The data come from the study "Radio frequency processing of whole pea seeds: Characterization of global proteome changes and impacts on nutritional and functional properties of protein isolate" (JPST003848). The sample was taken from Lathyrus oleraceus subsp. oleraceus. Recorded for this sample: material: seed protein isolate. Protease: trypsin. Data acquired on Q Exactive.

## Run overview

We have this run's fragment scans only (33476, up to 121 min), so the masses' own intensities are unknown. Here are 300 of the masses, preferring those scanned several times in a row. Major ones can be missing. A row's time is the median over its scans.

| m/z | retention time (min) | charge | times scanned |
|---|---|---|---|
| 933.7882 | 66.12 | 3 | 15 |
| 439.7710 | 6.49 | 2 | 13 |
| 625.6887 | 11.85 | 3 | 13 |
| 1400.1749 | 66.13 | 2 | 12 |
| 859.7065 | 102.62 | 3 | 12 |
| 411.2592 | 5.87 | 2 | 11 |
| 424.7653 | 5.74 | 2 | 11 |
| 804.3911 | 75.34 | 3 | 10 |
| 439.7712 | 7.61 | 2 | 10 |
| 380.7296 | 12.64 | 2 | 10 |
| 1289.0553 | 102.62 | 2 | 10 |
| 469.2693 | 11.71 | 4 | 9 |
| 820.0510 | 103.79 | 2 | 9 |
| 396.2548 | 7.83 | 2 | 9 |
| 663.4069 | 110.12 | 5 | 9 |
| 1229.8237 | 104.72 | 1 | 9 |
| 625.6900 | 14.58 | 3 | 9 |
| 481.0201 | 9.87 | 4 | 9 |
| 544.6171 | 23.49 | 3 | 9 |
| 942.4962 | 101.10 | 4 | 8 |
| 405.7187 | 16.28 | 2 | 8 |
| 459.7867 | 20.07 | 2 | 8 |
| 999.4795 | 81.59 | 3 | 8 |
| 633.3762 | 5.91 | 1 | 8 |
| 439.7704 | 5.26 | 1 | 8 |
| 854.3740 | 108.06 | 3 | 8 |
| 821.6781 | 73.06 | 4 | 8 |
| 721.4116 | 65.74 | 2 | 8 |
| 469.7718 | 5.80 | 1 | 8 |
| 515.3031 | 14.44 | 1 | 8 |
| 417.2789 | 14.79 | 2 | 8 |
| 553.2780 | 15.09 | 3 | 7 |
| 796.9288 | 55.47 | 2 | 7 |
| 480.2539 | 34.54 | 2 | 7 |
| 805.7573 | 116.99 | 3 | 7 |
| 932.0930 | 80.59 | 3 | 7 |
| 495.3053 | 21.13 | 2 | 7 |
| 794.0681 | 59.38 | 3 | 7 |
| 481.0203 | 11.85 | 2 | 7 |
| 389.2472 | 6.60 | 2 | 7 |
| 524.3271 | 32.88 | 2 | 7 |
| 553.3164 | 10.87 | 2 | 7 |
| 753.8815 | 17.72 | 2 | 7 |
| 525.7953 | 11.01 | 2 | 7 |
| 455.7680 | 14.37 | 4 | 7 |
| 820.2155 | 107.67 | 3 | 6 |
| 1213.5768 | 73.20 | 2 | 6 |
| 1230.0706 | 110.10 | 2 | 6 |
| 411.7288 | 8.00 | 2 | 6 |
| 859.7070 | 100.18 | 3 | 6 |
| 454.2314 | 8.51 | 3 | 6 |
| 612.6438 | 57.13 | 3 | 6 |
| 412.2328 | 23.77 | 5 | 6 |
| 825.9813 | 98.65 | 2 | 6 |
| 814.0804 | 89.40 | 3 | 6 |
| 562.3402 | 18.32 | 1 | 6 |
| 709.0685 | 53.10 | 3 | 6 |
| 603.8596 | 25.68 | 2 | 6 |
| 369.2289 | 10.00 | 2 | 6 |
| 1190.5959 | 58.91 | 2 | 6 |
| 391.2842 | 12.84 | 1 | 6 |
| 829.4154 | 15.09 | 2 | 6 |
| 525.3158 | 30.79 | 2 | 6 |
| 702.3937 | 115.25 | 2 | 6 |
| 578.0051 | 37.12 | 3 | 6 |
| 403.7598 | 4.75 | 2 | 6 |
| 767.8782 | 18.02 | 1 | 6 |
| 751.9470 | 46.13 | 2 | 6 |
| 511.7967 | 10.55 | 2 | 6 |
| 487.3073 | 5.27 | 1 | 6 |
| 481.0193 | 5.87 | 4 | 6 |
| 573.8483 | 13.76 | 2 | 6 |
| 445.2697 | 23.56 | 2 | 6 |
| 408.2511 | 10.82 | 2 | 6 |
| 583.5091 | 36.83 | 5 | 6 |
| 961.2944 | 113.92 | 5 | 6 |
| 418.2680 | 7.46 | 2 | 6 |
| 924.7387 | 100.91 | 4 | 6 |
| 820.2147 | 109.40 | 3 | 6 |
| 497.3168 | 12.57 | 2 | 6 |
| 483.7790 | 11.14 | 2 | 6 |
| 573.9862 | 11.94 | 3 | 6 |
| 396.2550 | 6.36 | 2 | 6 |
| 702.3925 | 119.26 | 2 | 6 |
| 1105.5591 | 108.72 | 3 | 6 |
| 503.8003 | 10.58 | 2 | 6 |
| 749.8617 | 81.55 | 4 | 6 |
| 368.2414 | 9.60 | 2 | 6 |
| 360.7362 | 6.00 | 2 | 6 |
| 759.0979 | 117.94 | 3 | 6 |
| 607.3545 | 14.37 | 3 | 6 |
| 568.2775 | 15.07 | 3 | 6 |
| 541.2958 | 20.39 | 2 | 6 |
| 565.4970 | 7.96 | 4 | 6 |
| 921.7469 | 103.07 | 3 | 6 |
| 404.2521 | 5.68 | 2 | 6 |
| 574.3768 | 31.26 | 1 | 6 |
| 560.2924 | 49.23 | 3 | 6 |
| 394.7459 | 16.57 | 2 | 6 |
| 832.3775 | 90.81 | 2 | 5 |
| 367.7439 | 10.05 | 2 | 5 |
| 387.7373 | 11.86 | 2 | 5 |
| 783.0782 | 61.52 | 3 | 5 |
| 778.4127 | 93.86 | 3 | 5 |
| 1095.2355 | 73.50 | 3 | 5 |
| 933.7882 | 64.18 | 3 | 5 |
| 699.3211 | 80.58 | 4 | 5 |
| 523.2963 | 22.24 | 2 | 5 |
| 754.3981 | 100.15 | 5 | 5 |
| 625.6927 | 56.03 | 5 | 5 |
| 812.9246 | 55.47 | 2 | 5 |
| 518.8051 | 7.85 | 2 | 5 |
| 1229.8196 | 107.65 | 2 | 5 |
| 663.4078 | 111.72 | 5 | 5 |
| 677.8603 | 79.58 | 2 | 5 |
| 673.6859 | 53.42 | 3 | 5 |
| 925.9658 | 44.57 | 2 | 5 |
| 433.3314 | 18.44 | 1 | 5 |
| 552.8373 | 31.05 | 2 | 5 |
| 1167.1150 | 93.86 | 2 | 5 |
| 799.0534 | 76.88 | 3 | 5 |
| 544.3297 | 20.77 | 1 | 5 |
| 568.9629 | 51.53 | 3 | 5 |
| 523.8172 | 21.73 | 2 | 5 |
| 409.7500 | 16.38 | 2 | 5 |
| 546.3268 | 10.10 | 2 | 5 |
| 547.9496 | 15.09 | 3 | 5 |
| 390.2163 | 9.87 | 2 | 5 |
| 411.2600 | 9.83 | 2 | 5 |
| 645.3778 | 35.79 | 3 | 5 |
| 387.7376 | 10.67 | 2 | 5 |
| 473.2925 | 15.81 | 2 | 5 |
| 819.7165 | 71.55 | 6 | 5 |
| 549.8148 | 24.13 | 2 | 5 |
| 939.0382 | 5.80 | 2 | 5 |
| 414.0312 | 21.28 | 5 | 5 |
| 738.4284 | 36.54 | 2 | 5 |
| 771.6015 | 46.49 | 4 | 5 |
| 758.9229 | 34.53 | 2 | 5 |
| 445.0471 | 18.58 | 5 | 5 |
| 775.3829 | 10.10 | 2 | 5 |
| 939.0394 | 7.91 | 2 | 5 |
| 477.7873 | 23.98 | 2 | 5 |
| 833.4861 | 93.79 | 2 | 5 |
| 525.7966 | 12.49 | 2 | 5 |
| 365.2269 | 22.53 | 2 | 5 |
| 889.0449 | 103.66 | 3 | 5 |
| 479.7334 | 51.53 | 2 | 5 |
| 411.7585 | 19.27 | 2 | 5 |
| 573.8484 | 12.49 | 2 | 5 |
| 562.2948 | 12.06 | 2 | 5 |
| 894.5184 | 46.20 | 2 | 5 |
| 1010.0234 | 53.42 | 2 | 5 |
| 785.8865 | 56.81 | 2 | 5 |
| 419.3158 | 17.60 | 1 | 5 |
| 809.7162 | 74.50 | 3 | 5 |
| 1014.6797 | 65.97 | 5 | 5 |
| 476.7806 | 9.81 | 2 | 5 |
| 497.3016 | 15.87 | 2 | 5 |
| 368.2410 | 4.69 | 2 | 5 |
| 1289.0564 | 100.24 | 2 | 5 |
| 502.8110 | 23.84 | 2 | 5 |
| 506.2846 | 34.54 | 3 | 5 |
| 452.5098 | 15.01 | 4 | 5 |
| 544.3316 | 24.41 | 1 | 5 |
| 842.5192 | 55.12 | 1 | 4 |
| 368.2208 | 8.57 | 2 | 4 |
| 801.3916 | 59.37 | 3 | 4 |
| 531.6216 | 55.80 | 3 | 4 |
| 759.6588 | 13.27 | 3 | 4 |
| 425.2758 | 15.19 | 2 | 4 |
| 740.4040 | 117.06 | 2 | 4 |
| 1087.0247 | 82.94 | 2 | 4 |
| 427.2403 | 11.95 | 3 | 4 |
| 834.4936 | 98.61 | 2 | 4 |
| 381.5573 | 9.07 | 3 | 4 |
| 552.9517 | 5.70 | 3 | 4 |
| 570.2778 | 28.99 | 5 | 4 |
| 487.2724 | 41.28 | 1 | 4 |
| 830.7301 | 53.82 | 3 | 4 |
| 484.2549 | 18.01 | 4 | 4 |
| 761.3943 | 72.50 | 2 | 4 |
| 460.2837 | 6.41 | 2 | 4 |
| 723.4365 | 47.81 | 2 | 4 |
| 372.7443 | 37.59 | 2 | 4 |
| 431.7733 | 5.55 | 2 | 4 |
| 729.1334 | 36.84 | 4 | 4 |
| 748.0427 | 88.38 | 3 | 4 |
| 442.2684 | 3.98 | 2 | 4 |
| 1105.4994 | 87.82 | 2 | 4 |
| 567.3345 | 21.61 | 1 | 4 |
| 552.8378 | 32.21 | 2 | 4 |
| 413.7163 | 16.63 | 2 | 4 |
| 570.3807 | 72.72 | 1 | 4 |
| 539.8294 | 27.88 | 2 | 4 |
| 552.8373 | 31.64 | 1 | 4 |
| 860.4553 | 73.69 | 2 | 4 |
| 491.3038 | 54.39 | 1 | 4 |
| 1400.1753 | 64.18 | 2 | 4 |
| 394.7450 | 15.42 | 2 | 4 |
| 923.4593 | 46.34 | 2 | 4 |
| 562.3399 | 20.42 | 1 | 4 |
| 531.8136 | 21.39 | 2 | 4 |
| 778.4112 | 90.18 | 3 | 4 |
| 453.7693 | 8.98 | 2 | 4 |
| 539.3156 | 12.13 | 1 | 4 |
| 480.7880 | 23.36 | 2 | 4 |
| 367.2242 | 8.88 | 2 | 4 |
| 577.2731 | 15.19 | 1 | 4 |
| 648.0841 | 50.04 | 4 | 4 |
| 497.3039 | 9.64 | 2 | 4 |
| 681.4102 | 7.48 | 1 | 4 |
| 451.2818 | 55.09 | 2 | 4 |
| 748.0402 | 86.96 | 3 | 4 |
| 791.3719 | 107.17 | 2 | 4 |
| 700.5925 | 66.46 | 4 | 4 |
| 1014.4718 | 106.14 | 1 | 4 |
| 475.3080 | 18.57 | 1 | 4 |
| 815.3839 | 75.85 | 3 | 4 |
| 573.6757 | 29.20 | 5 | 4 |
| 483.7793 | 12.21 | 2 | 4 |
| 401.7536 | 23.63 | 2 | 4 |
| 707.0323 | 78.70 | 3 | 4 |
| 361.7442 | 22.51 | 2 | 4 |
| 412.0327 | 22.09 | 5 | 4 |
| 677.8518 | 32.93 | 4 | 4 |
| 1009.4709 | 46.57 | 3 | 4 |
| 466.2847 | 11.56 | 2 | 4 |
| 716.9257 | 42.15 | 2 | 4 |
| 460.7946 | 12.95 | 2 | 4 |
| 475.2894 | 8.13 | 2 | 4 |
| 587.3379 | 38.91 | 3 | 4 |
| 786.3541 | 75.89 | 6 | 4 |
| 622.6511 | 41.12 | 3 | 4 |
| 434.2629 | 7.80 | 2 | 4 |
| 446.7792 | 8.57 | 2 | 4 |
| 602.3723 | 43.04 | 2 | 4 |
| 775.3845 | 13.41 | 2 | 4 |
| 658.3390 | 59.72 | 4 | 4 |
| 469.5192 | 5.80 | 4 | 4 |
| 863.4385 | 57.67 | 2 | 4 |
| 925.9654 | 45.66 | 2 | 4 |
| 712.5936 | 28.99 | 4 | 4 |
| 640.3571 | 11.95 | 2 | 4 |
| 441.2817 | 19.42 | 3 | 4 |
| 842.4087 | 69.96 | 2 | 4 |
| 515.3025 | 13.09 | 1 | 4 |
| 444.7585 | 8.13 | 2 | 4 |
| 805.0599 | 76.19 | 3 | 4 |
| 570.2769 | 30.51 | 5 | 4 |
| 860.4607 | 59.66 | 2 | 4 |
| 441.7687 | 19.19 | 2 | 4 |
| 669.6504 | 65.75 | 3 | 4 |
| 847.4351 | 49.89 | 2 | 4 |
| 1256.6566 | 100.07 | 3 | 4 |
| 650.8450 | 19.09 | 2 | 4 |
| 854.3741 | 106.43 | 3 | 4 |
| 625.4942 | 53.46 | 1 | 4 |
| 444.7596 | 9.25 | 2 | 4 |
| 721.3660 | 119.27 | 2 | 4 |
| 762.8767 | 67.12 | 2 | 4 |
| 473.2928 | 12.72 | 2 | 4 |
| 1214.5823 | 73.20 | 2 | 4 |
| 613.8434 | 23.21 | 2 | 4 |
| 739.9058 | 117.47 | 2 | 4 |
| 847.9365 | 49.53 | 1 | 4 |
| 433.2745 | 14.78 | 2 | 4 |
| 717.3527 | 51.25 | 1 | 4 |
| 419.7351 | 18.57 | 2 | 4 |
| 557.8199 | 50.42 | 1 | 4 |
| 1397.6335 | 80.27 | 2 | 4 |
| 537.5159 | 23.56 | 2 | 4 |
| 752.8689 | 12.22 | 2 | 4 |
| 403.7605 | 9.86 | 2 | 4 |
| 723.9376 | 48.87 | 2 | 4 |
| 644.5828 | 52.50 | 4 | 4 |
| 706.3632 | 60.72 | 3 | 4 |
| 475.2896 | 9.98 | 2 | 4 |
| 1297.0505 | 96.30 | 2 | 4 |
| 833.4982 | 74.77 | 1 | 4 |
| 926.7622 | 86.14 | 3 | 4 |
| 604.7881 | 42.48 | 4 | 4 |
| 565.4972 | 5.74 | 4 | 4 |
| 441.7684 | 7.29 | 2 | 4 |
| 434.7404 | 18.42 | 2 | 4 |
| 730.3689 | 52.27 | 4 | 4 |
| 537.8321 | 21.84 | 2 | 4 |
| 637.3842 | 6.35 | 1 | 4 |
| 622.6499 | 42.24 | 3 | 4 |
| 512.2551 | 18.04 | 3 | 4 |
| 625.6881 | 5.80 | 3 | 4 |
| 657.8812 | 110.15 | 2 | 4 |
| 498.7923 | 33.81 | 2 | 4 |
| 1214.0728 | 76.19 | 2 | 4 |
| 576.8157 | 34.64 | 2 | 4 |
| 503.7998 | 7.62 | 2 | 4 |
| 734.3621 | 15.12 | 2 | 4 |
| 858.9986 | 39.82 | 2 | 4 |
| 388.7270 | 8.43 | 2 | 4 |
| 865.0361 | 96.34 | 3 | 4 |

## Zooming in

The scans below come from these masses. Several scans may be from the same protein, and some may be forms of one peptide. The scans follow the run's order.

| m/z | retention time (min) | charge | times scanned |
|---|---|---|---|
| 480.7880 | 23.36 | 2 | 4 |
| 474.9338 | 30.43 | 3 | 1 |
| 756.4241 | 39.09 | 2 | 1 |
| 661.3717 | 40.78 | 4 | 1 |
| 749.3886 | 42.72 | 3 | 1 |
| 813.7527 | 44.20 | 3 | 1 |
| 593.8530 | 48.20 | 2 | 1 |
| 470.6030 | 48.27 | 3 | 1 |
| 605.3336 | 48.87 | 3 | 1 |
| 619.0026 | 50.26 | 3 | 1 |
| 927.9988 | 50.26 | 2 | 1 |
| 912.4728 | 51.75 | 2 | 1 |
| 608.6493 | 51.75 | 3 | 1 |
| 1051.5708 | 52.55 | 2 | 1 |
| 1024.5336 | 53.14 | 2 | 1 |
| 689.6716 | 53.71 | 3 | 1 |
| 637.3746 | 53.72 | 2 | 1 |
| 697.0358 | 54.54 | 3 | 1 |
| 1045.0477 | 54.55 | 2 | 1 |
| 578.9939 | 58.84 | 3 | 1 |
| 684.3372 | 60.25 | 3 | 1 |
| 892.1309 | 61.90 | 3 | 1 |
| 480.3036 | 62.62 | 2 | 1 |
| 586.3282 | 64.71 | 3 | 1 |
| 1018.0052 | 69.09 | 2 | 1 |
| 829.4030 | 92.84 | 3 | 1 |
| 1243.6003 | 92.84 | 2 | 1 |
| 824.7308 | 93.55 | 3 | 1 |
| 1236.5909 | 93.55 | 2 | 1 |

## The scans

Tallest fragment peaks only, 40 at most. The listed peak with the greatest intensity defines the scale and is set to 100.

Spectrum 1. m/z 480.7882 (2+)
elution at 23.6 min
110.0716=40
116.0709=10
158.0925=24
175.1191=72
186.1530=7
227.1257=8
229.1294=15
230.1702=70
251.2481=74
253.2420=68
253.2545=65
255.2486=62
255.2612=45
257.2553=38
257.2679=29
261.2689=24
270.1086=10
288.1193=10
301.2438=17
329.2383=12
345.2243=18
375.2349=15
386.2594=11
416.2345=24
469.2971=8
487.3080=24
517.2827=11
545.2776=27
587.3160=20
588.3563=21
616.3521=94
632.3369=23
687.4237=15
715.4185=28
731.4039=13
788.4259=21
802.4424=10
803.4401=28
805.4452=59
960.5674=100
Putative peptide: (+229.16)-VGTEVAR
Assignment confidence: 0.99
Fragment annotation:
mz,ion
158.0925,y1-NH3
175.1191,y1
229.1294,y2-NH3
230.1702,intact tag
270.1086,internal GTE-H2O
288.1193,internal GTE
301.2438,a1
329.2383,b1
345.2243,y3
386.2594,b2
469.2971,b3-H2O
487.3080,b3
588.3563,a4
616.3521,b4
632.3369,y6
687.4237,a5
715.4185,b5
960.5674,precursor

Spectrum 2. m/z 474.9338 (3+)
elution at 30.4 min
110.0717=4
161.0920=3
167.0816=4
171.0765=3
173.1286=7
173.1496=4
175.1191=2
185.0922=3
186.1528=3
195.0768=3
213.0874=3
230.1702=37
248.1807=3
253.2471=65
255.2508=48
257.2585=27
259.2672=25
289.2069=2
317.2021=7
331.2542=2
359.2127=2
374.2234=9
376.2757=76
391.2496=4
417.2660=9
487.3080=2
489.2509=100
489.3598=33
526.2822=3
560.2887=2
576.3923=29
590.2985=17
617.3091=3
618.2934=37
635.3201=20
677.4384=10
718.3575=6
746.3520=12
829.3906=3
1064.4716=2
Putative peptide: (+229.16)-SGDEQTSLK(+229.16)
Assignment confidence: 0.99
Fragment annotation:
mz,ion
230.1702,intact tag
289.2069,a1
317.2021,b1
374.2234,b2
376.2757,y1
489.2509,b3
489.3598,y2
576.3923,y3
590.2985,a4
618.2934,b4
677.4384,y4
718.3575,a5
746.3520,b5
829.3906,b6-H2O

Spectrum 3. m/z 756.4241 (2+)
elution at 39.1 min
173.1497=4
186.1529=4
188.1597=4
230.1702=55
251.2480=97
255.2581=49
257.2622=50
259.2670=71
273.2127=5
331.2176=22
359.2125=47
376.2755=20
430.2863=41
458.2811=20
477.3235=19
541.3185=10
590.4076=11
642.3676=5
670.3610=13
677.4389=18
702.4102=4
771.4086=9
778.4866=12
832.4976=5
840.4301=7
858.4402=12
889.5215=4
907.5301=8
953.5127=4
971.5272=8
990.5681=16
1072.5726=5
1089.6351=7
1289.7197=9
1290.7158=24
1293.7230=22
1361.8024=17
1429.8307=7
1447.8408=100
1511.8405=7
Putative peptide: (+229.16)-EVM(+15.99)ETSLTK(+229.16)
Assignment confidence: 0.99
Fragment annotation:
mz,ion
230.1702,intact tag
331.2176,a1
359.2125,b1
376.2755,y1
430.2863,a2
458.2811,b2
477.3235,y2
541.3185,b3-CH4SO
590.4076,y3
670.3610,b4-CH4SO
677.4389,y4
771.4086,b5-CH4SO
778.4866,y5
858.4402,b6-CH4SO
889.5215,y6-H2O
907.5301,y6
971.5272,b7-CH4SO
990.5681,y7-CH4SO
1072.5726,b8-CH4SO
1089.6351,y8-CH4SO
1511.8405,precursor

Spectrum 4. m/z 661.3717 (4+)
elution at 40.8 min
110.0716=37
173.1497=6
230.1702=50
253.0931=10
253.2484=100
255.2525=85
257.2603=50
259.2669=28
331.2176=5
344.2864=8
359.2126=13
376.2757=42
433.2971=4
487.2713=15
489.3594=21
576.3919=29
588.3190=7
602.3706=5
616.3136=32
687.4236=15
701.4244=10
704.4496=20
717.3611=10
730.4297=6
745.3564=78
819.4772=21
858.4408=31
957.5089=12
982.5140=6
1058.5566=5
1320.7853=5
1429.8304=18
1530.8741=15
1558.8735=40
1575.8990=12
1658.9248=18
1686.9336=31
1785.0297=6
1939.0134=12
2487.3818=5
Putative peptide: (+229.16)-EQEEIVTK(+229.16)E(+14.02)QHDQSLK(+229.16)
Assignment confidence: 0.85
Not ruled out: another sequence or form [0.15]
Fragment annotation:
mz,ion
110.0716,Imm-H
230.1702,intact tag
253.0931,internal HD
331.2176,a1
359.2126,b1
376.2757,y1
487.2713,b2
489.3594,y2
576.3919,y3
588.3190,a3
602.3706,internal TK(+229.16)E(+14.02)
616.3136,b3
687.4236,y4-NH3
704.4496,y4
717.3611,a4
730.4297,internal TK(+229.16)E(+14.02)Q
745.3564,b4
819.4772,y5
858.4408,b5
957.5089,b6
1058.5566,b7
1530.8741,a9
1558.8735,b9
1686.9336,b10
1785.0297,y11
1939.0134,b12

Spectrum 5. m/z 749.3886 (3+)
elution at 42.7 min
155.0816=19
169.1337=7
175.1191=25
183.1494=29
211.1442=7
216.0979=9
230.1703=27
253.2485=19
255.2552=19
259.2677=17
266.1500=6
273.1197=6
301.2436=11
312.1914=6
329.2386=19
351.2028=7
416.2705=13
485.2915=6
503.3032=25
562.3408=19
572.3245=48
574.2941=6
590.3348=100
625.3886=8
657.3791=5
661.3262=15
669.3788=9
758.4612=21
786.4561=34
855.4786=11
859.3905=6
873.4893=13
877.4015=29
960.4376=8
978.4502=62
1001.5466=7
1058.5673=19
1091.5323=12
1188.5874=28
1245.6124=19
Putative peptide: (+229.16)-VSSSPVSQGPITESSNGVER
Assignment confidence: 0.99
Fragment annotation:
mz,ion
155.0816,internal GP
175.1191,y1
183.1494,internal PI-CO
211.1442,internal PI
216.0979,internal SQ
230.1703,intact tag
273.1197,internal SQG
301.2436,a1
312.1914,internal PIT
329.2386,b1
416.2705,b2
485.2915,b3-H2O
503.3032,b3
562.3408,a4
572.3245,b4-H2O
574.2941,y5
590.3348,b4
661.3262,y6
669.3788,b5-H2O
758.4612,a6
786.4561,b6
855.4786,b7-H2O
859.3905,y8-H2O
873.4893,b7
877.4015,y8
960.4376,y9-H2O
978.4502,y9
1001.5466,b8
1058.5673,b9
1091.5323,y10
1188.5874,y11
1245.6124,y12

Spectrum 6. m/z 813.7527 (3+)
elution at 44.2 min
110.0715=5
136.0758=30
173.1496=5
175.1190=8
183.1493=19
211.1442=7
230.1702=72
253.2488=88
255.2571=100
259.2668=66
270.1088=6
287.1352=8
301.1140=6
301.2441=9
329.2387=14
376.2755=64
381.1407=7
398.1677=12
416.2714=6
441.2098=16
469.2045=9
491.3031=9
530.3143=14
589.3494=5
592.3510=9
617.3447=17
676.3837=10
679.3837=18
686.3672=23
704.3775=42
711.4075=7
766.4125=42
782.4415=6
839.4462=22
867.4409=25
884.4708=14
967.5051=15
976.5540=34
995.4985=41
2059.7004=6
Putative peptide: (+229.16)-VSNSSYQPN(+0.98)GQAPISSTDK(+229.16)
Assignment confidence: 0.85
Not ruled out: (+229.16)-VSNSSYQPNGQ(+0.98)APISSTDK(+229.16) [0.05]
Fragment annotation (first sequence):
mz,ion
136.0758,Imm-Y
183.1493,internal PI-CO
211.1442,internal PI
230.1702,intact tag
270.1088,internal PN(+0.98)G
301.1140,internal N(+0.98)GQ
301.2441,a1
329.2387,b1
376.2755,y1
398.1677,internal QPN(+0.98)G
416.2714,b2
469.2045,internal PN(+0.98)GQA
491.3031,y2
530.3143,b3
589.3494,a4
592.3510,y3
617.3447,b4
676.3837,a5
679.3837,y4
686.3672,b5-H2O
704.3775,b5
766.4125,y5
839.4462,a6
867.4409,b6
967.5051,a7
976.5540,y7
995.4985,b7

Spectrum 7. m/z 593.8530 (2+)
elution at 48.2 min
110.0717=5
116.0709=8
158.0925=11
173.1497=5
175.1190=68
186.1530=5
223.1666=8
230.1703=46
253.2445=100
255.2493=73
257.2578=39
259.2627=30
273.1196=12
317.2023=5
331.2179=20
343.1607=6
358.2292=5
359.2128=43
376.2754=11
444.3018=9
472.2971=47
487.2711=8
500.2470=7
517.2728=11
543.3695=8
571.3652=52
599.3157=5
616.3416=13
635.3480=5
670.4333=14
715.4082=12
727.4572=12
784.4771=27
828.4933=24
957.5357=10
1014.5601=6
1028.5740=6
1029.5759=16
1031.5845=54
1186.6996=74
Putative peptide: (+229.16)-ELVVGGLDR
Assignment confidence: 0.99
Fragment annotation:
mz,ion
158.0925,y1-NH3
175.1190,y1
230.1703,intact tag
273.1196,y2-NH3
331.2179,a1
343.1607,internal GGLD
359.2128,b1
444.3018,a2
472.2971,b2
500.2470,y5-NH3
517.2728,y5
543.3695,a3
571.3652,b3
599.3157,y6-NH3
616.3416,y6
670.4333,b4
715.4082,y7
727.4572,b5
784.4771,b6
828.4933,y8
1186.6996,precursor

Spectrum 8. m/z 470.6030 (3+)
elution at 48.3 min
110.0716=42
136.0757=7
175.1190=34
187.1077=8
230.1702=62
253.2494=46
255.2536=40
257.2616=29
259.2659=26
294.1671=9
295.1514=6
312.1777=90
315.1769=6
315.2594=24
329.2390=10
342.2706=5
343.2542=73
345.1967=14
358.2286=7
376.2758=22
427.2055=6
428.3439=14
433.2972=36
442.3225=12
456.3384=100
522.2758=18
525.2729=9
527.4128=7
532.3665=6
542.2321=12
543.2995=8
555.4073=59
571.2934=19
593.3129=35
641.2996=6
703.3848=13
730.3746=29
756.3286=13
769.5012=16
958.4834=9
Putative peptide: (+229.16)-IIVVDVDDHR
Assignment confidence: 0.99
Fragment annotation:
mz,ion
110.0716,Imm-H
175.1190,y1
230.1702,intact tag
294.1671,y2-H2O
295.1514,y2-NH3
312.1777,y2
315.2594,a1
343.2542,b1
427.2055,y3
428.3439,a2
456.3384,b2
525.2729,y9-H2O++
527.4128,a3
542.2321,y4
555.4073,b3
641.2996,y5
756.3286,y6
769.5012,b5

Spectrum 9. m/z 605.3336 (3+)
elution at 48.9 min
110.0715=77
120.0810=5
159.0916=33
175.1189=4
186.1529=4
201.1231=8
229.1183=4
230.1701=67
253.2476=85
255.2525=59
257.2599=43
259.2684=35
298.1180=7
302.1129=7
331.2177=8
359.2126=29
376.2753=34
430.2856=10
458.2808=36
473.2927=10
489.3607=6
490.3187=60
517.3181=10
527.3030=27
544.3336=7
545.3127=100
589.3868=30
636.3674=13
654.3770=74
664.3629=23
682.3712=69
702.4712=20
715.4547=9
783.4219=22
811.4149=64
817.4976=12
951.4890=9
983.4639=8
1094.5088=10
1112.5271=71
Putative peptide: (+229.16)-EVSHEWDLVNK(+229.16)
Assignment confidence: 0.99
Fragment annotation:
mz,ion
110.0715,Imm-H
159.0916,Imm-W
201.1231,internal DL-CO
229.1183,internal DL
230.1701,intact tag
302.1129,internal WD
331.2177,a1
359.2126,b1
376.2753,y1
430.2856,a2
458.2808,b2
473.2927,y2-NH3
490.3187,y2
517.3181,a3
527.3030,b3-H2O
545.3127,b3
589.3868,y3
654.3770,a4
664.3629,b4-H2O
682.3712,b4
702.4712,y4
783.4219,a5
811.4149,b5
817.4976,y5
1094.5088,b7-H2O
1112.5271,b7

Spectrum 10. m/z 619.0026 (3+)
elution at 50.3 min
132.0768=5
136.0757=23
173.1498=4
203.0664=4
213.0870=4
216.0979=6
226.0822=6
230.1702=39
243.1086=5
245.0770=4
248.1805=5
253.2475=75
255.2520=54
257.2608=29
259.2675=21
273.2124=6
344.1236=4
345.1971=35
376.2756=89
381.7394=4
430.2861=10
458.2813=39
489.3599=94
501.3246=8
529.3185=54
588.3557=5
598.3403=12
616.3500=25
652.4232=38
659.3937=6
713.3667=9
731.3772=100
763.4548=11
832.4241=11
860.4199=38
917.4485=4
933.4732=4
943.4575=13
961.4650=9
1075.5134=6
Putative peptide: (+229.16)-DLASDETNQYLK(+229.16)
Assignment confidence: 0.99
Fragment annotation:
mz,ion
136.0757,Imm-Y
203.0664,internal SD
216.0979,internal TN
230.1702,intact tag
243.1086,internal NQ
245.0770,internal DE
345.1971,b1
376.2756,y1
430.2861,a2
458.2813,b2
489.3599,y2
501.3246,a3
529.3185,b3
588.3557,a4
598.3403,b4-H2O
616.3500,b4
652.4232,y3
713.3667,b5-H2O
731.3772,b5
763.4548,y4-NH3
832.4241,a6
860.4199,b6
933.4732,a7
943.4575,b7-H2O
961.4650,b7
1075.5134,b8

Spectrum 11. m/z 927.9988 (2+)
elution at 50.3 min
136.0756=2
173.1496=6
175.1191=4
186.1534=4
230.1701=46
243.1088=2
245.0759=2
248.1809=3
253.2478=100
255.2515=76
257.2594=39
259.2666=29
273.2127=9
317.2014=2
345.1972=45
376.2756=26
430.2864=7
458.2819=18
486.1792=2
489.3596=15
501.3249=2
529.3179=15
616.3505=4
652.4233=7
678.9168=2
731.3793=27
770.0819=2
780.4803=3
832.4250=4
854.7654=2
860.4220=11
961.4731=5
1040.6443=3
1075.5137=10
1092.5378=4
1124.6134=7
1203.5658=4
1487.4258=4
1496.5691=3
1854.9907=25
Same neutral mass as scan 10, in a different charge state and at about the same time. Shared peaks include scan 10's b4, b5, b6, b7, b8, y1, y2 and y3.
Putative peptide: (+229.16)-DLASDETNQYLK(+229.16)
Assignment confidence: 0.99
Fragment annotation:
mz,ion
136.0756,Imm-Y
230.1701,intact tag
317.2014,a1
345.1972,b1
376.2756,y1
430.2864,a2
458.2819,b2
489.3596,y2
501.3249,a3
529.3179,b3
616.3505,b4
652.4233,y3
731.3793,b5
780.4803,y4
832.4250,a6
860.4220,b6
961.4731,b7
1075.5137,b8
1124.6134,y7
1203.5658,b9
1854.9907,precursor

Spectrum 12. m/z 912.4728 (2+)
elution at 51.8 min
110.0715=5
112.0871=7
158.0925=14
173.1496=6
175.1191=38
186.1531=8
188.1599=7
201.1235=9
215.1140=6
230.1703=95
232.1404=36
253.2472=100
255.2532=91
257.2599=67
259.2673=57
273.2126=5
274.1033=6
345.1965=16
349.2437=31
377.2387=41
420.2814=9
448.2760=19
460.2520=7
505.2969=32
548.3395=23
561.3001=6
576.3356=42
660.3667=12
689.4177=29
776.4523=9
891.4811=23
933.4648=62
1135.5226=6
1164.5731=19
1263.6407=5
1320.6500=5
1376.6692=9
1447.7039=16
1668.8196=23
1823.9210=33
Putative peptide: (+229.16)-FAGAISDSGEVTVEGR
Assignment confidence: 0.99
Fragment annotation:
mz,ion
112.0871,Imm-R-NH3
158.0925,y1-NH3
175.1191,y1
201.1235,internal IS
215.1140,y2-NH3
230.1703,intact tag
232.1404,y2
274.1033,internal SGE
349.2437,a1
377.2387,b1
420.2814,a2
448.2760,b2
460.2520,y4
505.2969,b3
548.3395,a4
561.3001,y5
576.3356,b4
660.3667,y6
689.4177,b5
776.4523,b6
891.4811,b7
933.4648,y9
1135.5226,y11
1164.5731,b10
1263.6407,b11
1376.6692,y14
1447.7039,y15

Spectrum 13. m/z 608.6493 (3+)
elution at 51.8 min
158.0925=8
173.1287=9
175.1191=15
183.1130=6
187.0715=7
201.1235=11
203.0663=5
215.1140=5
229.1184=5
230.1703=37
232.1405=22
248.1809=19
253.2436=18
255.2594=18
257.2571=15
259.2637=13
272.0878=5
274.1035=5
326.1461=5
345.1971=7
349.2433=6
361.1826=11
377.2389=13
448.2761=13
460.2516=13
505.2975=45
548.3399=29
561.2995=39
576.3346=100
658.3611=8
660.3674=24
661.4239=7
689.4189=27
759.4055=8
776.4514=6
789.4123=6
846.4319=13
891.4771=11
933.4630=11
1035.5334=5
The same neutral mass as scan 12, in a different charge state and at about the same time. Shared peaks include scan 12's b6, b7, y1, y2, y4, y5, y6 and y9.
Putative peptide: (+229.16)-FAGAISDSGEVTVEGR
Assignment confidence: 0.99
Fragment annotation:
mz,ion
158.0925,y1-NH3
173.1287,internal IS-CO
175.1191,y1
183.1130,internal IS-H2O
187.0715,internal GE
201.1235,internal IS
203.0663,internal SD
215.1140,y2-NH3
229.1184,internal EV
230.1703,intact tag
232.1405,y2
274.1035,internal SGE
349.2433,a1
361.1826,y3
377.2389,b1
448.2761,b2
460.2516,y4
505.2975,b3
548.3399,a4
561.2995,y5
576.3346,b4
660.3674,y6
661.4239,a5
689.4189,b5
776.4514,b6
789.4123,y7
846.4319,y8
891.4771,b7
933.4630,y9
1035.5334,b9

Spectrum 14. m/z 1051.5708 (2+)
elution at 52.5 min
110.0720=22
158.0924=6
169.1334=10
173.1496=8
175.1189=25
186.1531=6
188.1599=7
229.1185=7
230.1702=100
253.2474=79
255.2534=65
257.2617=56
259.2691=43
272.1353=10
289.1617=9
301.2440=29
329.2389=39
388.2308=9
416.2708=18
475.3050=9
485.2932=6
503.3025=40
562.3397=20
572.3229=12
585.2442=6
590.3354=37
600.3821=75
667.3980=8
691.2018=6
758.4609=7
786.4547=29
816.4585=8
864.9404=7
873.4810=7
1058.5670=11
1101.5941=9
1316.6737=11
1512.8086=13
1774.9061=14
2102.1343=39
Putative peptide: (+229.16)-VSSSPVSQGVETDIVVNR
Assignment confidence: 0.99
Fragment annotation:
mz,ion
158.0924,y1-NH3
175.1189,y1
229.1185,internal VE
230.1702,intact tag
272.1353,y2-NH3
289.1617,y2
301.2440,a1
329.2389,b1
388.2308,y3
416.2708,b2
475.3050,a3
485.2932,b3-H2O
503.3025,b3
562.3397,a4
572.3229,b4-H2O
590.3354,b4
600.3821,y5
758.4609,a6
786.4547,b6
816.4585,y7
873.4810,b7
1058.5670,b9
1101.5941,y10
1316.6737,y12
1512.8086,y14
2102.1343,precursor

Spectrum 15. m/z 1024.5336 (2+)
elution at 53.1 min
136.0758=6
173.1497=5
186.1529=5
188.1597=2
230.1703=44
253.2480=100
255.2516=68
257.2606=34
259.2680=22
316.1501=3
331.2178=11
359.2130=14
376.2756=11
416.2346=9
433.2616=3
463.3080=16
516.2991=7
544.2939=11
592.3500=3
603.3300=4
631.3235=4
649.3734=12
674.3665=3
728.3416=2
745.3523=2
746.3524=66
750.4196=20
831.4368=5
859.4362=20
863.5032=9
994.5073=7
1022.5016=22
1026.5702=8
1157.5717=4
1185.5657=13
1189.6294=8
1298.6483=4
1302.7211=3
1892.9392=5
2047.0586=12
Putative peptide: (+229.16)-EGQSDIYYITGESK(+229.16)
Assignment confidence: 0.99
Fragment annotation:
mz,ion
136.0758,Imm-Y
230.1703,intact tag
316.1501,internal SDI
331.2178,a1
359.2130,b1
376.2756,y1
416.2346,b2
463.3080,y2
516.2991,a3
544.2939,b3
592.3500,y3
603.3300,a4
631.3235,b4
649.3734,y4
728.3416,b5-H2O
746.3524,b5
750.4196,y5
831.4368,a6
859.4362,b6
863.5032,y6
994.5073,a7
1022.5016,b7
1026.5702,y7
1157.5717,a8
1185.5657,b8
1189.6294,y8
1298.6483,b9
1302.7211,y9

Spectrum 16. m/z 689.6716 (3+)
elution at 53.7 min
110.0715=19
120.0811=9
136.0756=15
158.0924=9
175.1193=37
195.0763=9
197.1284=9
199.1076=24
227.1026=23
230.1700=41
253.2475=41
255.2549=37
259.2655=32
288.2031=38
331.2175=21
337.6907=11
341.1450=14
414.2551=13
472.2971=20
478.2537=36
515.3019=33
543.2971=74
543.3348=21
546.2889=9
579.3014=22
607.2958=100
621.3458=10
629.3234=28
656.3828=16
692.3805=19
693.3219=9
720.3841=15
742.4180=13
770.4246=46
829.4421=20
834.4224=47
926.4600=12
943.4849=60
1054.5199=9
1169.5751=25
Putative peptide: (+229.16)-TM(+15.99)EINPENSIM(+15.99)EELR
Assignment confidence: 0.99
Fragment annotation:
mz,ion
158.0924,y1-NH3
175.1193,y1
230.1700,intact tag
288.2031,y2
331.2175,b1
341.1450,internal NPE
414.2551,b2-CH4SO
478.2537,b2
543.2971,b3-CH4SO
546.2889,y4
579.3014,a3
607.2958,b3
629.3234,y5-CH4SO
656.3828,b4-CH4SO
692.3805,a4
693.3219,y5
720.3841,b4
770.4246,b5-CH4SO
829.4421,y7-CH4SO
834.4224,b5
943.4849,y8-CH4SO
1169.5751,y10-CH4SO

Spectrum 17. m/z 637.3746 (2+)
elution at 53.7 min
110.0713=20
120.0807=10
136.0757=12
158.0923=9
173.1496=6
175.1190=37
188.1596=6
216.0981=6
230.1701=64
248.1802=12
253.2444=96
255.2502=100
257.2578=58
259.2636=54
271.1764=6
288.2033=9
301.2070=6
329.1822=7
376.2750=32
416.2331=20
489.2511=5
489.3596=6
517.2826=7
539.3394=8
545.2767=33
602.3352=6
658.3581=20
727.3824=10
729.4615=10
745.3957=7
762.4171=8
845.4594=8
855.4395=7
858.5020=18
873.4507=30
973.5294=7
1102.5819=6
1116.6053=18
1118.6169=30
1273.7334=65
Putative peptide: (+229.16)-ADEISQIIR
Assignment confidence: 0.90
Fragment annotation:
mz,ion
158.0923,y1-NH3
175.1190,y1
230.1701,intact tag
271.1764,y2-NH3
288.2033,y2
301.2070,b1
329.1822,internal ISQ
416.2331,b2
517.2826,a3
545.2767,b3
658.3581,b4
727.3824,b5-H2O
729.4615,y6
745.3957,b5
845.4594,a6
855.4395,b6-H2O
858.5020,y7
873.4507,b6
973.5294,y8
1273.7334,precursor

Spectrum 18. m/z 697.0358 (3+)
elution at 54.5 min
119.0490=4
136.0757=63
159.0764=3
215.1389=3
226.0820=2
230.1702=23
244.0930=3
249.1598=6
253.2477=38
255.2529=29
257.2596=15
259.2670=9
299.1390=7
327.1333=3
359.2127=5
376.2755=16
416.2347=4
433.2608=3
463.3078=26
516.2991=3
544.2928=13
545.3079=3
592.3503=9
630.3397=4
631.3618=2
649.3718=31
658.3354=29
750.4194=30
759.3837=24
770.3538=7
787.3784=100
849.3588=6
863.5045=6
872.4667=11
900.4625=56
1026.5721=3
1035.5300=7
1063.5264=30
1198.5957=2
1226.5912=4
Putative peptide: unassigned

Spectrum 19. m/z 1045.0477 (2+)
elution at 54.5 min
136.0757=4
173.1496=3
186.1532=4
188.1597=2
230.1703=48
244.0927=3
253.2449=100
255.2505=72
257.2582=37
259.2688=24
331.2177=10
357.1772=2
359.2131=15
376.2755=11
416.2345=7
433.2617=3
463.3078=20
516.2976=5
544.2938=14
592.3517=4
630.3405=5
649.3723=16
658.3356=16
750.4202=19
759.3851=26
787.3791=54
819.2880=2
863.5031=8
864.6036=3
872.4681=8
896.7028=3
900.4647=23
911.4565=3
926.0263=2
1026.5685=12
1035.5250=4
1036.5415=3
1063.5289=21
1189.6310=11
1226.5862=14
Putative peptide: no reliable match

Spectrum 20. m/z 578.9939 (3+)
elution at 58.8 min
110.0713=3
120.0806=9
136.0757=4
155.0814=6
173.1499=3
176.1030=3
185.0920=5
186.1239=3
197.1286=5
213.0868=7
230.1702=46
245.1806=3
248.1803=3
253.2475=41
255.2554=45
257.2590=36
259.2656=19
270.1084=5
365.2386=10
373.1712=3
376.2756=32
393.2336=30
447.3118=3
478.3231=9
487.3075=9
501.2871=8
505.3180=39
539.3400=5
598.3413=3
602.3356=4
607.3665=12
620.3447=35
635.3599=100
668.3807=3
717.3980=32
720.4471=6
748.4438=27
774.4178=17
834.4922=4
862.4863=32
Putative peptide: (+229.16)-YIEINVGPDEK(+229.16)
Assignment confidence: 0.99
Fragment annotation:
mz,ion
136.0757,Imm-Y
155.0814,internal GP
185.0920,internal PD-CO
213.0868,internal PD
230.1702,intact tag
270.1084,internal GPD
365.2386,a1
376.2756,y1
393.2336,b1
478.3231,a2
487.3075,y2-H2O
505.3180,y2
602.3356,y3-H2O
607.3665,a3
620.3447,y3
635.3599,b3
717.3980,y4
720.4471,a4
748.4438,b4
774.4178,y5
834.4922,a5
862.4863,b5

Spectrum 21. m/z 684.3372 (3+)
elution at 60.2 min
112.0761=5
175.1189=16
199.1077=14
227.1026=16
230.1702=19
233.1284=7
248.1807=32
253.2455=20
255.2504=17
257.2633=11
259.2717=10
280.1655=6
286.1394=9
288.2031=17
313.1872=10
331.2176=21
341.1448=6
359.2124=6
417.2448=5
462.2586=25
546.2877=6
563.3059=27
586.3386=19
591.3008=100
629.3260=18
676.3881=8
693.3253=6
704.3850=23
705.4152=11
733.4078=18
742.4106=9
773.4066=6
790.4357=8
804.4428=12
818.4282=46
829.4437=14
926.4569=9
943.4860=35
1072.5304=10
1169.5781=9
Compared with scan 16, this peptide measures about 16.00 Da lighter. The peaks in common include scan 16's b1, y1, y2, y4 and y5. Shifted by that mass: scan 16's b2 to 462.2586, b3 to 591.3008, b4 to 704.3850, b5 to 818.4282.
Putative peptide: (+229.16)-TMEINPENSIM(+15.99)EELR
Assignment confidence: 0.99
Fragment annotation:
mz,ion
175.1189,y1
199.1077,internal PE-CO
227.1026,internal PE
230.1702,intact tag
288.2031,y2
331.2176,b1
341.1448,internal NPE
417.2448,y3
462.2586,b2
546.2877,y4
563.3059,a3
591.3008,b3
629.3260,y5-CH4SO
676.3881,a4
693.3253,y5
704.3850,b4
742.4106,y6-CH4SO
790.4357,a5
818.4282,b5
829.4437,y7-CH4SO
943.4860,y8-CH4SO
1072.5304,y9-CH4SO
1169.5781,y10-CH4SO

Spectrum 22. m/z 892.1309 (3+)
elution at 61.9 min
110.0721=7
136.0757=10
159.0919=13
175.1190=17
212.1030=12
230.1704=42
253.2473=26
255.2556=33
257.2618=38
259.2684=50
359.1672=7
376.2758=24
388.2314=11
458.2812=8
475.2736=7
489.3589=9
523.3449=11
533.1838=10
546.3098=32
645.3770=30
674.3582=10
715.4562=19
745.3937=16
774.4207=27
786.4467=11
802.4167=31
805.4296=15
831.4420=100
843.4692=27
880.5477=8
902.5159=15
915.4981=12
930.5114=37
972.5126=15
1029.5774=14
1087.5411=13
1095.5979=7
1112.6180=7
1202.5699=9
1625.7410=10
Putative peptide: (+229.16)-GTSAVEGVVTLTQDDEGPTTVNVR
Assignment confidence: 0.99
Fragment annotation:
mz,ion
175.1190,y1
230.1704,intact tag
388.2314,y3
475.2736,b3
546.3098,b4
645.3770,b5
774.4207,b6
786.4467,y7
831.4420,b7
843.4692,y8
902.5159,a8
930.5114,b8
972.5126,y9
1029.5774,b9
1087.5411,y10
1112.6180,b10-H2O
1202.5699,y11

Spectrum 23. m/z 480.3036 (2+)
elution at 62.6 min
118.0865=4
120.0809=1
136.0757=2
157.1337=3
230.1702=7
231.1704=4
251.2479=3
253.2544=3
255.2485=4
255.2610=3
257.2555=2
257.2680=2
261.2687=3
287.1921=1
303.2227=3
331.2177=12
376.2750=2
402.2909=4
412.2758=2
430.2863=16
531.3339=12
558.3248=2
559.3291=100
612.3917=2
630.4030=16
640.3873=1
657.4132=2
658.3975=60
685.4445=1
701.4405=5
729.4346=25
Putative peptide: (+229.16)-TVEVAIV
Assignment confidence: 0.99
Fragment annotation:
mz,ion
118.0865,y1
230.1702,intact tag
231.1704,y2
303.2227,a1
331.2177,b1
402.2909,a2
412.2758,b2-H2O
430.2863,b2
531.3339,a3
559.3291,b3
630.4030,a4
640.3873,b4-H2O
658.3975,b4
701.4405,a5
729.4346,b5

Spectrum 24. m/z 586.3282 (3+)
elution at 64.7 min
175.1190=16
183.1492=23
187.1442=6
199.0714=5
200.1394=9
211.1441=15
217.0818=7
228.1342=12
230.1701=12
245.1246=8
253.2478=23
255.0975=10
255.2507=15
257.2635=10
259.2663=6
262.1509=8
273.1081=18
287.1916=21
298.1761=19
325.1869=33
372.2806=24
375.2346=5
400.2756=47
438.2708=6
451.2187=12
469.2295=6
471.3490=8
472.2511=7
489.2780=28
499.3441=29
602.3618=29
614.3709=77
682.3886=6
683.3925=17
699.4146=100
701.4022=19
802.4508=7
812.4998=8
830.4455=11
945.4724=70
Putative peptide: (+229.16)-GIVDSEDLPLNISR
Assignment confidence: 0.99
Fragment annotation:
mz,ion
175.1190,y1
183.1492,internal LP-CO
199.0714,internal SE-H2O
200.1394,internal LN-CO
211.1441,internal LP
217.0818,internal SE
228.1342,internal LN
230.1701,intact tag
245.1246,y2-NH3
262.1509,y2
287.1916,b1
325.1869,internal PLN
372.2806,a2
375.2346,y3
400.2756,b2
438.2708,internal LPLN
471.3490,a3
472.2511,y4-NH3
489.2780,y4
499.3441,b3
602.3618,y5
614.3709,b4
682.3886,y6-NH3
683.3925,b5-H2O
699.4146,y6
701.4022,b5
802.4508,a6
812.4998,y7
830.4455,b6
945.4724,b7

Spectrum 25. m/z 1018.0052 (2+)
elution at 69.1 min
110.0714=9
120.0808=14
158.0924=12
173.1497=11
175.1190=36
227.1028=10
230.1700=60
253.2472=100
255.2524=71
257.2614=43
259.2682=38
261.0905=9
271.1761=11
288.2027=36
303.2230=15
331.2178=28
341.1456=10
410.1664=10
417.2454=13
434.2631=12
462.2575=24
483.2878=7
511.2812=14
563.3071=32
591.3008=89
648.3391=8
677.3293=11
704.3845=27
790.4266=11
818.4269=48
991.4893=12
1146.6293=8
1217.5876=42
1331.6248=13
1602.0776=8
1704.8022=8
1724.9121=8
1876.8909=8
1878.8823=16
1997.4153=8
Against scan 21, this peptide measures about 15.99 Da lighter. Shared peaks include that scan's b1, b2, b3, b4, b5, y1, y2 and y3. Moved by the same mass: scan 21's y5 to 677.3293.
Putative peptide: (+229.16)-TMEINPENSIMEELR
Assignment confidence: 0.99
Fragment annotation:
mz,ion
158.0924,y1-NH3
175.1190,y1
227.1028,internal PE
230.1700,intact tag
261.0905,internal ME
271.1761,y2-NH3
288.2027,y2
303.2230,a1
331.2178,b1
341.1456,internal NPE
417.2454,y3
434.2631,a2
462.2575,b2
563.3071,a3
591.3008,b3
677.3293,y5
704.3845,b4
818.4269,b5
991.4893,y8
1217.5876,y10
1331.6248,y11
1704.8022,y14

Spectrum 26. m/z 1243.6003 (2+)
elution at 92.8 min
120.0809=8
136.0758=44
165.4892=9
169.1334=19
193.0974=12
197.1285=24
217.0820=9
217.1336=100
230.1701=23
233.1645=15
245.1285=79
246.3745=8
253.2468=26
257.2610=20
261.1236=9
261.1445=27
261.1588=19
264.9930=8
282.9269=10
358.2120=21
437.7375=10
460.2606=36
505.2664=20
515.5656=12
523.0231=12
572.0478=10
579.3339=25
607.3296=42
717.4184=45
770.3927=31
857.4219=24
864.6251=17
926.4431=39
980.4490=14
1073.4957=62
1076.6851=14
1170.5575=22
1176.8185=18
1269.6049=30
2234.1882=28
Putative peptide: (+229.16)-ETFYSSEPVIGYTDYPFLE
Assignment confidence: 0.99
Fragment annotation:
mz,ion
120.0809,Imm-F
136.0758,Imm-Y
169.1334,internal PV-CO
197.1285,internal PV
217.0820,internal SE
217.1336,internal PF-CO
230.1701,intact tag
233.1645,internal FL-CO
245.1285,internal PF
261.1236,internal YP
261.1445,y2
261.1588,internal FL
358.2120,internal PFL
460.2606,b2
505.2664,y4
579.3339,a3
607.3296,b3
770.3927,b4
857.4219,b5
926.4431,b6-H2O
1073.4957,b7
1170.5575,b8

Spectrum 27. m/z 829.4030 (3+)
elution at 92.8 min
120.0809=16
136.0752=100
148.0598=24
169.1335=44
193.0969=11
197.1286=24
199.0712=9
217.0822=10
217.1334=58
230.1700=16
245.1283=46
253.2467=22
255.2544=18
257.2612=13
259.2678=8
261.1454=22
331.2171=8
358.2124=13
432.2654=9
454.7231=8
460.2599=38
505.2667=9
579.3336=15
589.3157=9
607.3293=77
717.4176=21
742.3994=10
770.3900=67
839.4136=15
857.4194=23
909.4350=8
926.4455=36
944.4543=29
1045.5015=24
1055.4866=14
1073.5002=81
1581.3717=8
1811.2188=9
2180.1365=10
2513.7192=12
Same neutral mass as scan 26, in a different charge state and at about the same time. Shared peaks include scan 26's b2, b3, b4, b5, b7, y2 and y4.
Putative peptide: (+229.16)-ETFYSSEPVIGYTDYPFLE
Assignment confidence: 0.99
Fragment annotation:
mz,ion
120.0809,Imm-F
136.0752,Imm-Y
148.0598,y1
169.1335,internal PV-CO
197.1286,internal PV
199.0712,internal SE-H2O
217.0822,internal SE
217.1334,internal PF-CO
230.1700,intact tag
245.1283,internal PF
261.1454,y2
331.2171,a1
358.2124,internal PFL
432.2654,a2
460.2599,b2
505.2667,y4
579.3336,a3
589.3157,b3-H2O
607.3293,b3
742.3994,a4
770.3900,b4
839.4136,b5-H2O
857.4194,b5
926.4455,b6-H2O
944.4543,b6
1045.5015,a7
1055.4866,b7-H2O
1073.5002,b7

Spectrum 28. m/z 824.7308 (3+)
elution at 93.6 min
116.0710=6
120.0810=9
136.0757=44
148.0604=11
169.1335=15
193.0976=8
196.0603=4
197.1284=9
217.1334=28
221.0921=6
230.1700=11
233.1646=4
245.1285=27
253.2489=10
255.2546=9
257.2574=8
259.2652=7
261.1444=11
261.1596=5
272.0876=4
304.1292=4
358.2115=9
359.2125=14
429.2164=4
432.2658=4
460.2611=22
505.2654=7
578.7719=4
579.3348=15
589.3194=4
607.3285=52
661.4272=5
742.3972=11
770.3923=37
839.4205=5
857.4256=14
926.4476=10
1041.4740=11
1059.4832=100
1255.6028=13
Putative peptide: (+229.16)-ETFYSSDPVIGYTDYPFLE
Assignment confidence: 0.75
Not ruled out: (+229.16)-ETFYSSDPVLGYTDYPFLE [0.25]
Fragment annotation (first sequence):
mz,ion
120.0810,Imm-F
136.0757,Imm-Y
148.0604,y1
169.1335,internal PV-CO
193.0976,internal GY-CO
197.1284,internal PV
217.1334,internal PF-CO
221.0921,internal GY
230.1700,intact tag
233.1646,internal FL-CO
245.1285,internal PF
261.1444,y2
261.1596,internal FL
358.2115,internal PFL
359.2125,b1
432.2658,a2
460.2611,b2
505.2654,y4
579.3348,a3
589.3194,b3-H2O
607.3285,b3
742.3972,a4
770.3923,b4
839.4205,b5-H2O
857.4256,b5
926.4476,b6-H2O
1041.4740,b7-H2O
1059.4832,b7
1255.6028,b9

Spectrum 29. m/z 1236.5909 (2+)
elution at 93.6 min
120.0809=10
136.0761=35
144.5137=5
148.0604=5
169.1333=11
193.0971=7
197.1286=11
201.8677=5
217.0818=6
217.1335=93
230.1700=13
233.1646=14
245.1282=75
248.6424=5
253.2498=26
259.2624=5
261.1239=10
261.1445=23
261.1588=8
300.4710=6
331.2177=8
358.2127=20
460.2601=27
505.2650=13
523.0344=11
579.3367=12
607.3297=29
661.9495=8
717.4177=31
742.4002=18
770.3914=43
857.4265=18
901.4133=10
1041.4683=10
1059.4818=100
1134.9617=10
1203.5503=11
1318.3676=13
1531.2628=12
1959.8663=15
Putative peptide: (+229.16)-ETFYSSDPVIGYTDYPFLE
Assignment confidence: 0.65
Not ruled out: (+229.16)-ETFYSSDPVLGYTDYPFLE [0.20]
Fragment annotation (first sequence):
mz,ion
120.0809,Imm-F
136.0761,Imm-Y
148.0604,y1
169.1333,internal PV-CO
197.1286,internal PV
217.0818,internal TD
217.1335,internal PF-CO
230.1700,intact tag
233.1646,internal FL-CO
245.1282,internal PF
261.1239,internal YP
261.1445,y2
261.1588,internal FL
331.2177,a1
358.2127,internal PFL
460.2601,b2
505.2650,y4
579.3367,a3
607.3297,b3
742.4002,a4
770.3914,b4
857.4265,b5
1041.4683,b7-H2O
1059.4818,b7

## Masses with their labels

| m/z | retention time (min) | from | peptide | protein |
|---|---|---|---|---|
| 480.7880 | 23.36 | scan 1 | (+229.16)-VGTEVAR | D-3-phosphoglycerate dehydrogenase (A0A9D4WGM7) |
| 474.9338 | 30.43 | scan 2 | (+229.16)-SGDEQTSLK(+229.16) | Histidine kinase/HSP90-like ATPase domain-containing protein (A0A9D5AIS4) |
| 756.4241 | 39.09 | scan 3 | (+229.16)-EVM(+15.99)ETSLTK(+229.16) | Glutaredoxin (A0A9D5AG68) |
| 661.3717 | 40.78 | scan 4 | (+229.16)-EQEEIVTK(+229.16)E(+14.02)QHDQSLK(+229.16) | DUF7733 domain-containing protein (A0A9D5AA18) |
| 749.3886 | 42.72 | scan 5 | (+229.16)-VSSSPVSQGPITESSNGVER | Uncharacterized protein (A0A9D5BE63) |
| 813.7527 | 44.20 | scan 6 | (+229.16)-VSNSSYQPN(+0.98)GQAPISSTDK(+229.16) | PsOPR4 |
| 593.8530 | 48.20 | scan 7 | (+229.16)-ELVVGGLDR | Lysine--tRNA ligase (A0A9D5GYN3) |
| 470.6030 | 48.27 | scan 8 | (+229.16)-IIVVDVDDHR | Enoyl reductase (ER) domain-containing protein (A0A9D5BJB5) |
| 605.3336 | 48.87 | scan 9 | (+229.16)-EVSHEWDLVNK(+229.16) | Histidine kinase/HSP90-like ATPase domain-containing protein (A0A9D5AIS4) |
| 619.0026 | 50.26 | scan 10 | (+229.16)-DLASDETNQYLK(+229.16) | Lysine--tRNA ligase (A0A9D5GYN3) |
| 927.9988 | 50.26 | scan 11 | (+229.16)-DLASDETNQYLK(+229.16) | Lysine--tRNA ligase (A0A9D5GYN3) |
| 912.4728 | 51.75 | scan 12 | (+229.16)-FAGAISDSGEVTVEGR | D-3-phosphoglycerate dehydrogenase (A0A9D4WGM7) |
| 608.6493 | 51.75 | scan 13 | (+229.16)-FAGAISDSGEVTVEGR | D-3-phosphoglycerate dehydrogenase (A0A9D4WGM7) |
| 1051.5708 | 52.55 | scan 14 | (+229.16)-VSSSPVSQGVETDIVVNR | Uncharacterized protein (A0A9D5BE63) |
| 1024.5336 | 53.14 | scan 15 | (+229.16)-EGQSDIYYITGESK(+229.16) | Histidine kinase/HSP90-like ATPase domain-containing protein (A0A9D5AIS4) |
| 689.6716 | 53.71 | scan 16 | (+229.16)-TM(+15.99)EINPENSIM(+15.99)EELR | Histidine kinase/HSP90-like ATPase domain-containing protein (A0A9D5AIS4) |
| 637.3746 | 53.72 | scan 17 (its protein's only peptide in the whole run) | (+229.16)-ADEISQIIR | atpA (rests on one peptide) |
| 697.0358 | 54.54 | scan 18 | unassigned | - |
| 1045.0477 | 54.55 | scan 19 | unassigned | - |
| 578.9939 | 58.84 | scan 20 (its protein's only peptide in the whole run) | (+229.16)-YIEINVGPDEK(+229.16) | glutathione transferase (A0A9D4X606) (rests on one peptide) |
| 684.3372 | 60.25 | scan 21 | (+229.16)-TMEINPENSIM(+15.99)EELR | Histidine kinase/HSP90-like ATPase domain-containing protein (A0A9D5AIS4) |
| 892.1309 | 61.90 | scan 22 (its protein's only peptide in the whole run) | (+229.16)-GTSAVEGVVTLTQDDEGPTTVNVR | SODCP (rests on one peptide) |
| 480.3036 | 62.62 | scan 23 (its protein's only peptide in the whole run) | (+229.16)-TVEVAIV | SHSP domain-containing protein (A0A9D4XL88) (rests on one peptide) |
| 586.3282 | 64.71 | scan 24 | (+229.16)-GIVDSEDLPLNISR | Histidine kinase/HSP90-like ATPase domain-containing protein (A0A9D5AIS4) |
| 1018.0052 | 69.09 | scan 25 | (+229.16)-TMEINPENSIMEELR | Histidine kinase/HSP90-like ATPase domain-containing protein (A0A9D5AIS4) |
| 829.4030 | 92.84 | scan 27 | (+229.16)-ETFYSSEPVIGYTDYPFLE | PsOPR4 |
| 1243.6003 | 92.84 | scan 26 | (+229.16)-ETFYSSEPVIGYTDYPFLE | PsOPR4 |
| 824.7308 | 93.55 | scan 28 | (+229.16)-ETFYSSDPVIGYTDYPFLE (I or L uncertain) | a variant or close relative of PsOPR4 |
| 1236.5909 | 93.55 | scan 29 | (+229.16)-ETFYSSDPVIGYTDYPFLE (I or L uncertain) | a variant or close relative of PsOPR4 |

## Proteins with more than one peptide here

- Scans 1, 12 and 13: 2 peptides of D-3-phosphoglycerate dehydrogenase (KIW84_065891, A0A9D4WGM7). These scans cover residues 200-206 and 481-496 of its 592 residues.
- Scans 2, 9, 15, 16, 21, 24 and 25: 5 peptides of Histidine kinase/HSP90-like ATPase domain-containing protein (KIW84_054678, A0A9D5AIS4). These scans cover residues 253-263, 358-371, 441-449, 457-470 and 604-618 of its 699 residues.
- Scans 5 and 14: 2 peptides of Uncharacterized protein (KIW84_010468, A0A9D5BE63). These scans cover residues 255-272 and 396-415 of its 458 residues.
- Scans 6, 26, 27, 28 and 29: 3 peptides of 12-oxophytodienoate reductase 11 (PsOPR4, Q76FR8) or of its close relatives.
- Scans 7, 10 and 11: 2 peptides of Lysine--tRNA ligase (KIW84_014071, A0A9D5GYN3). These scans cover residues 325-333 and 431-442 of its 595 residues.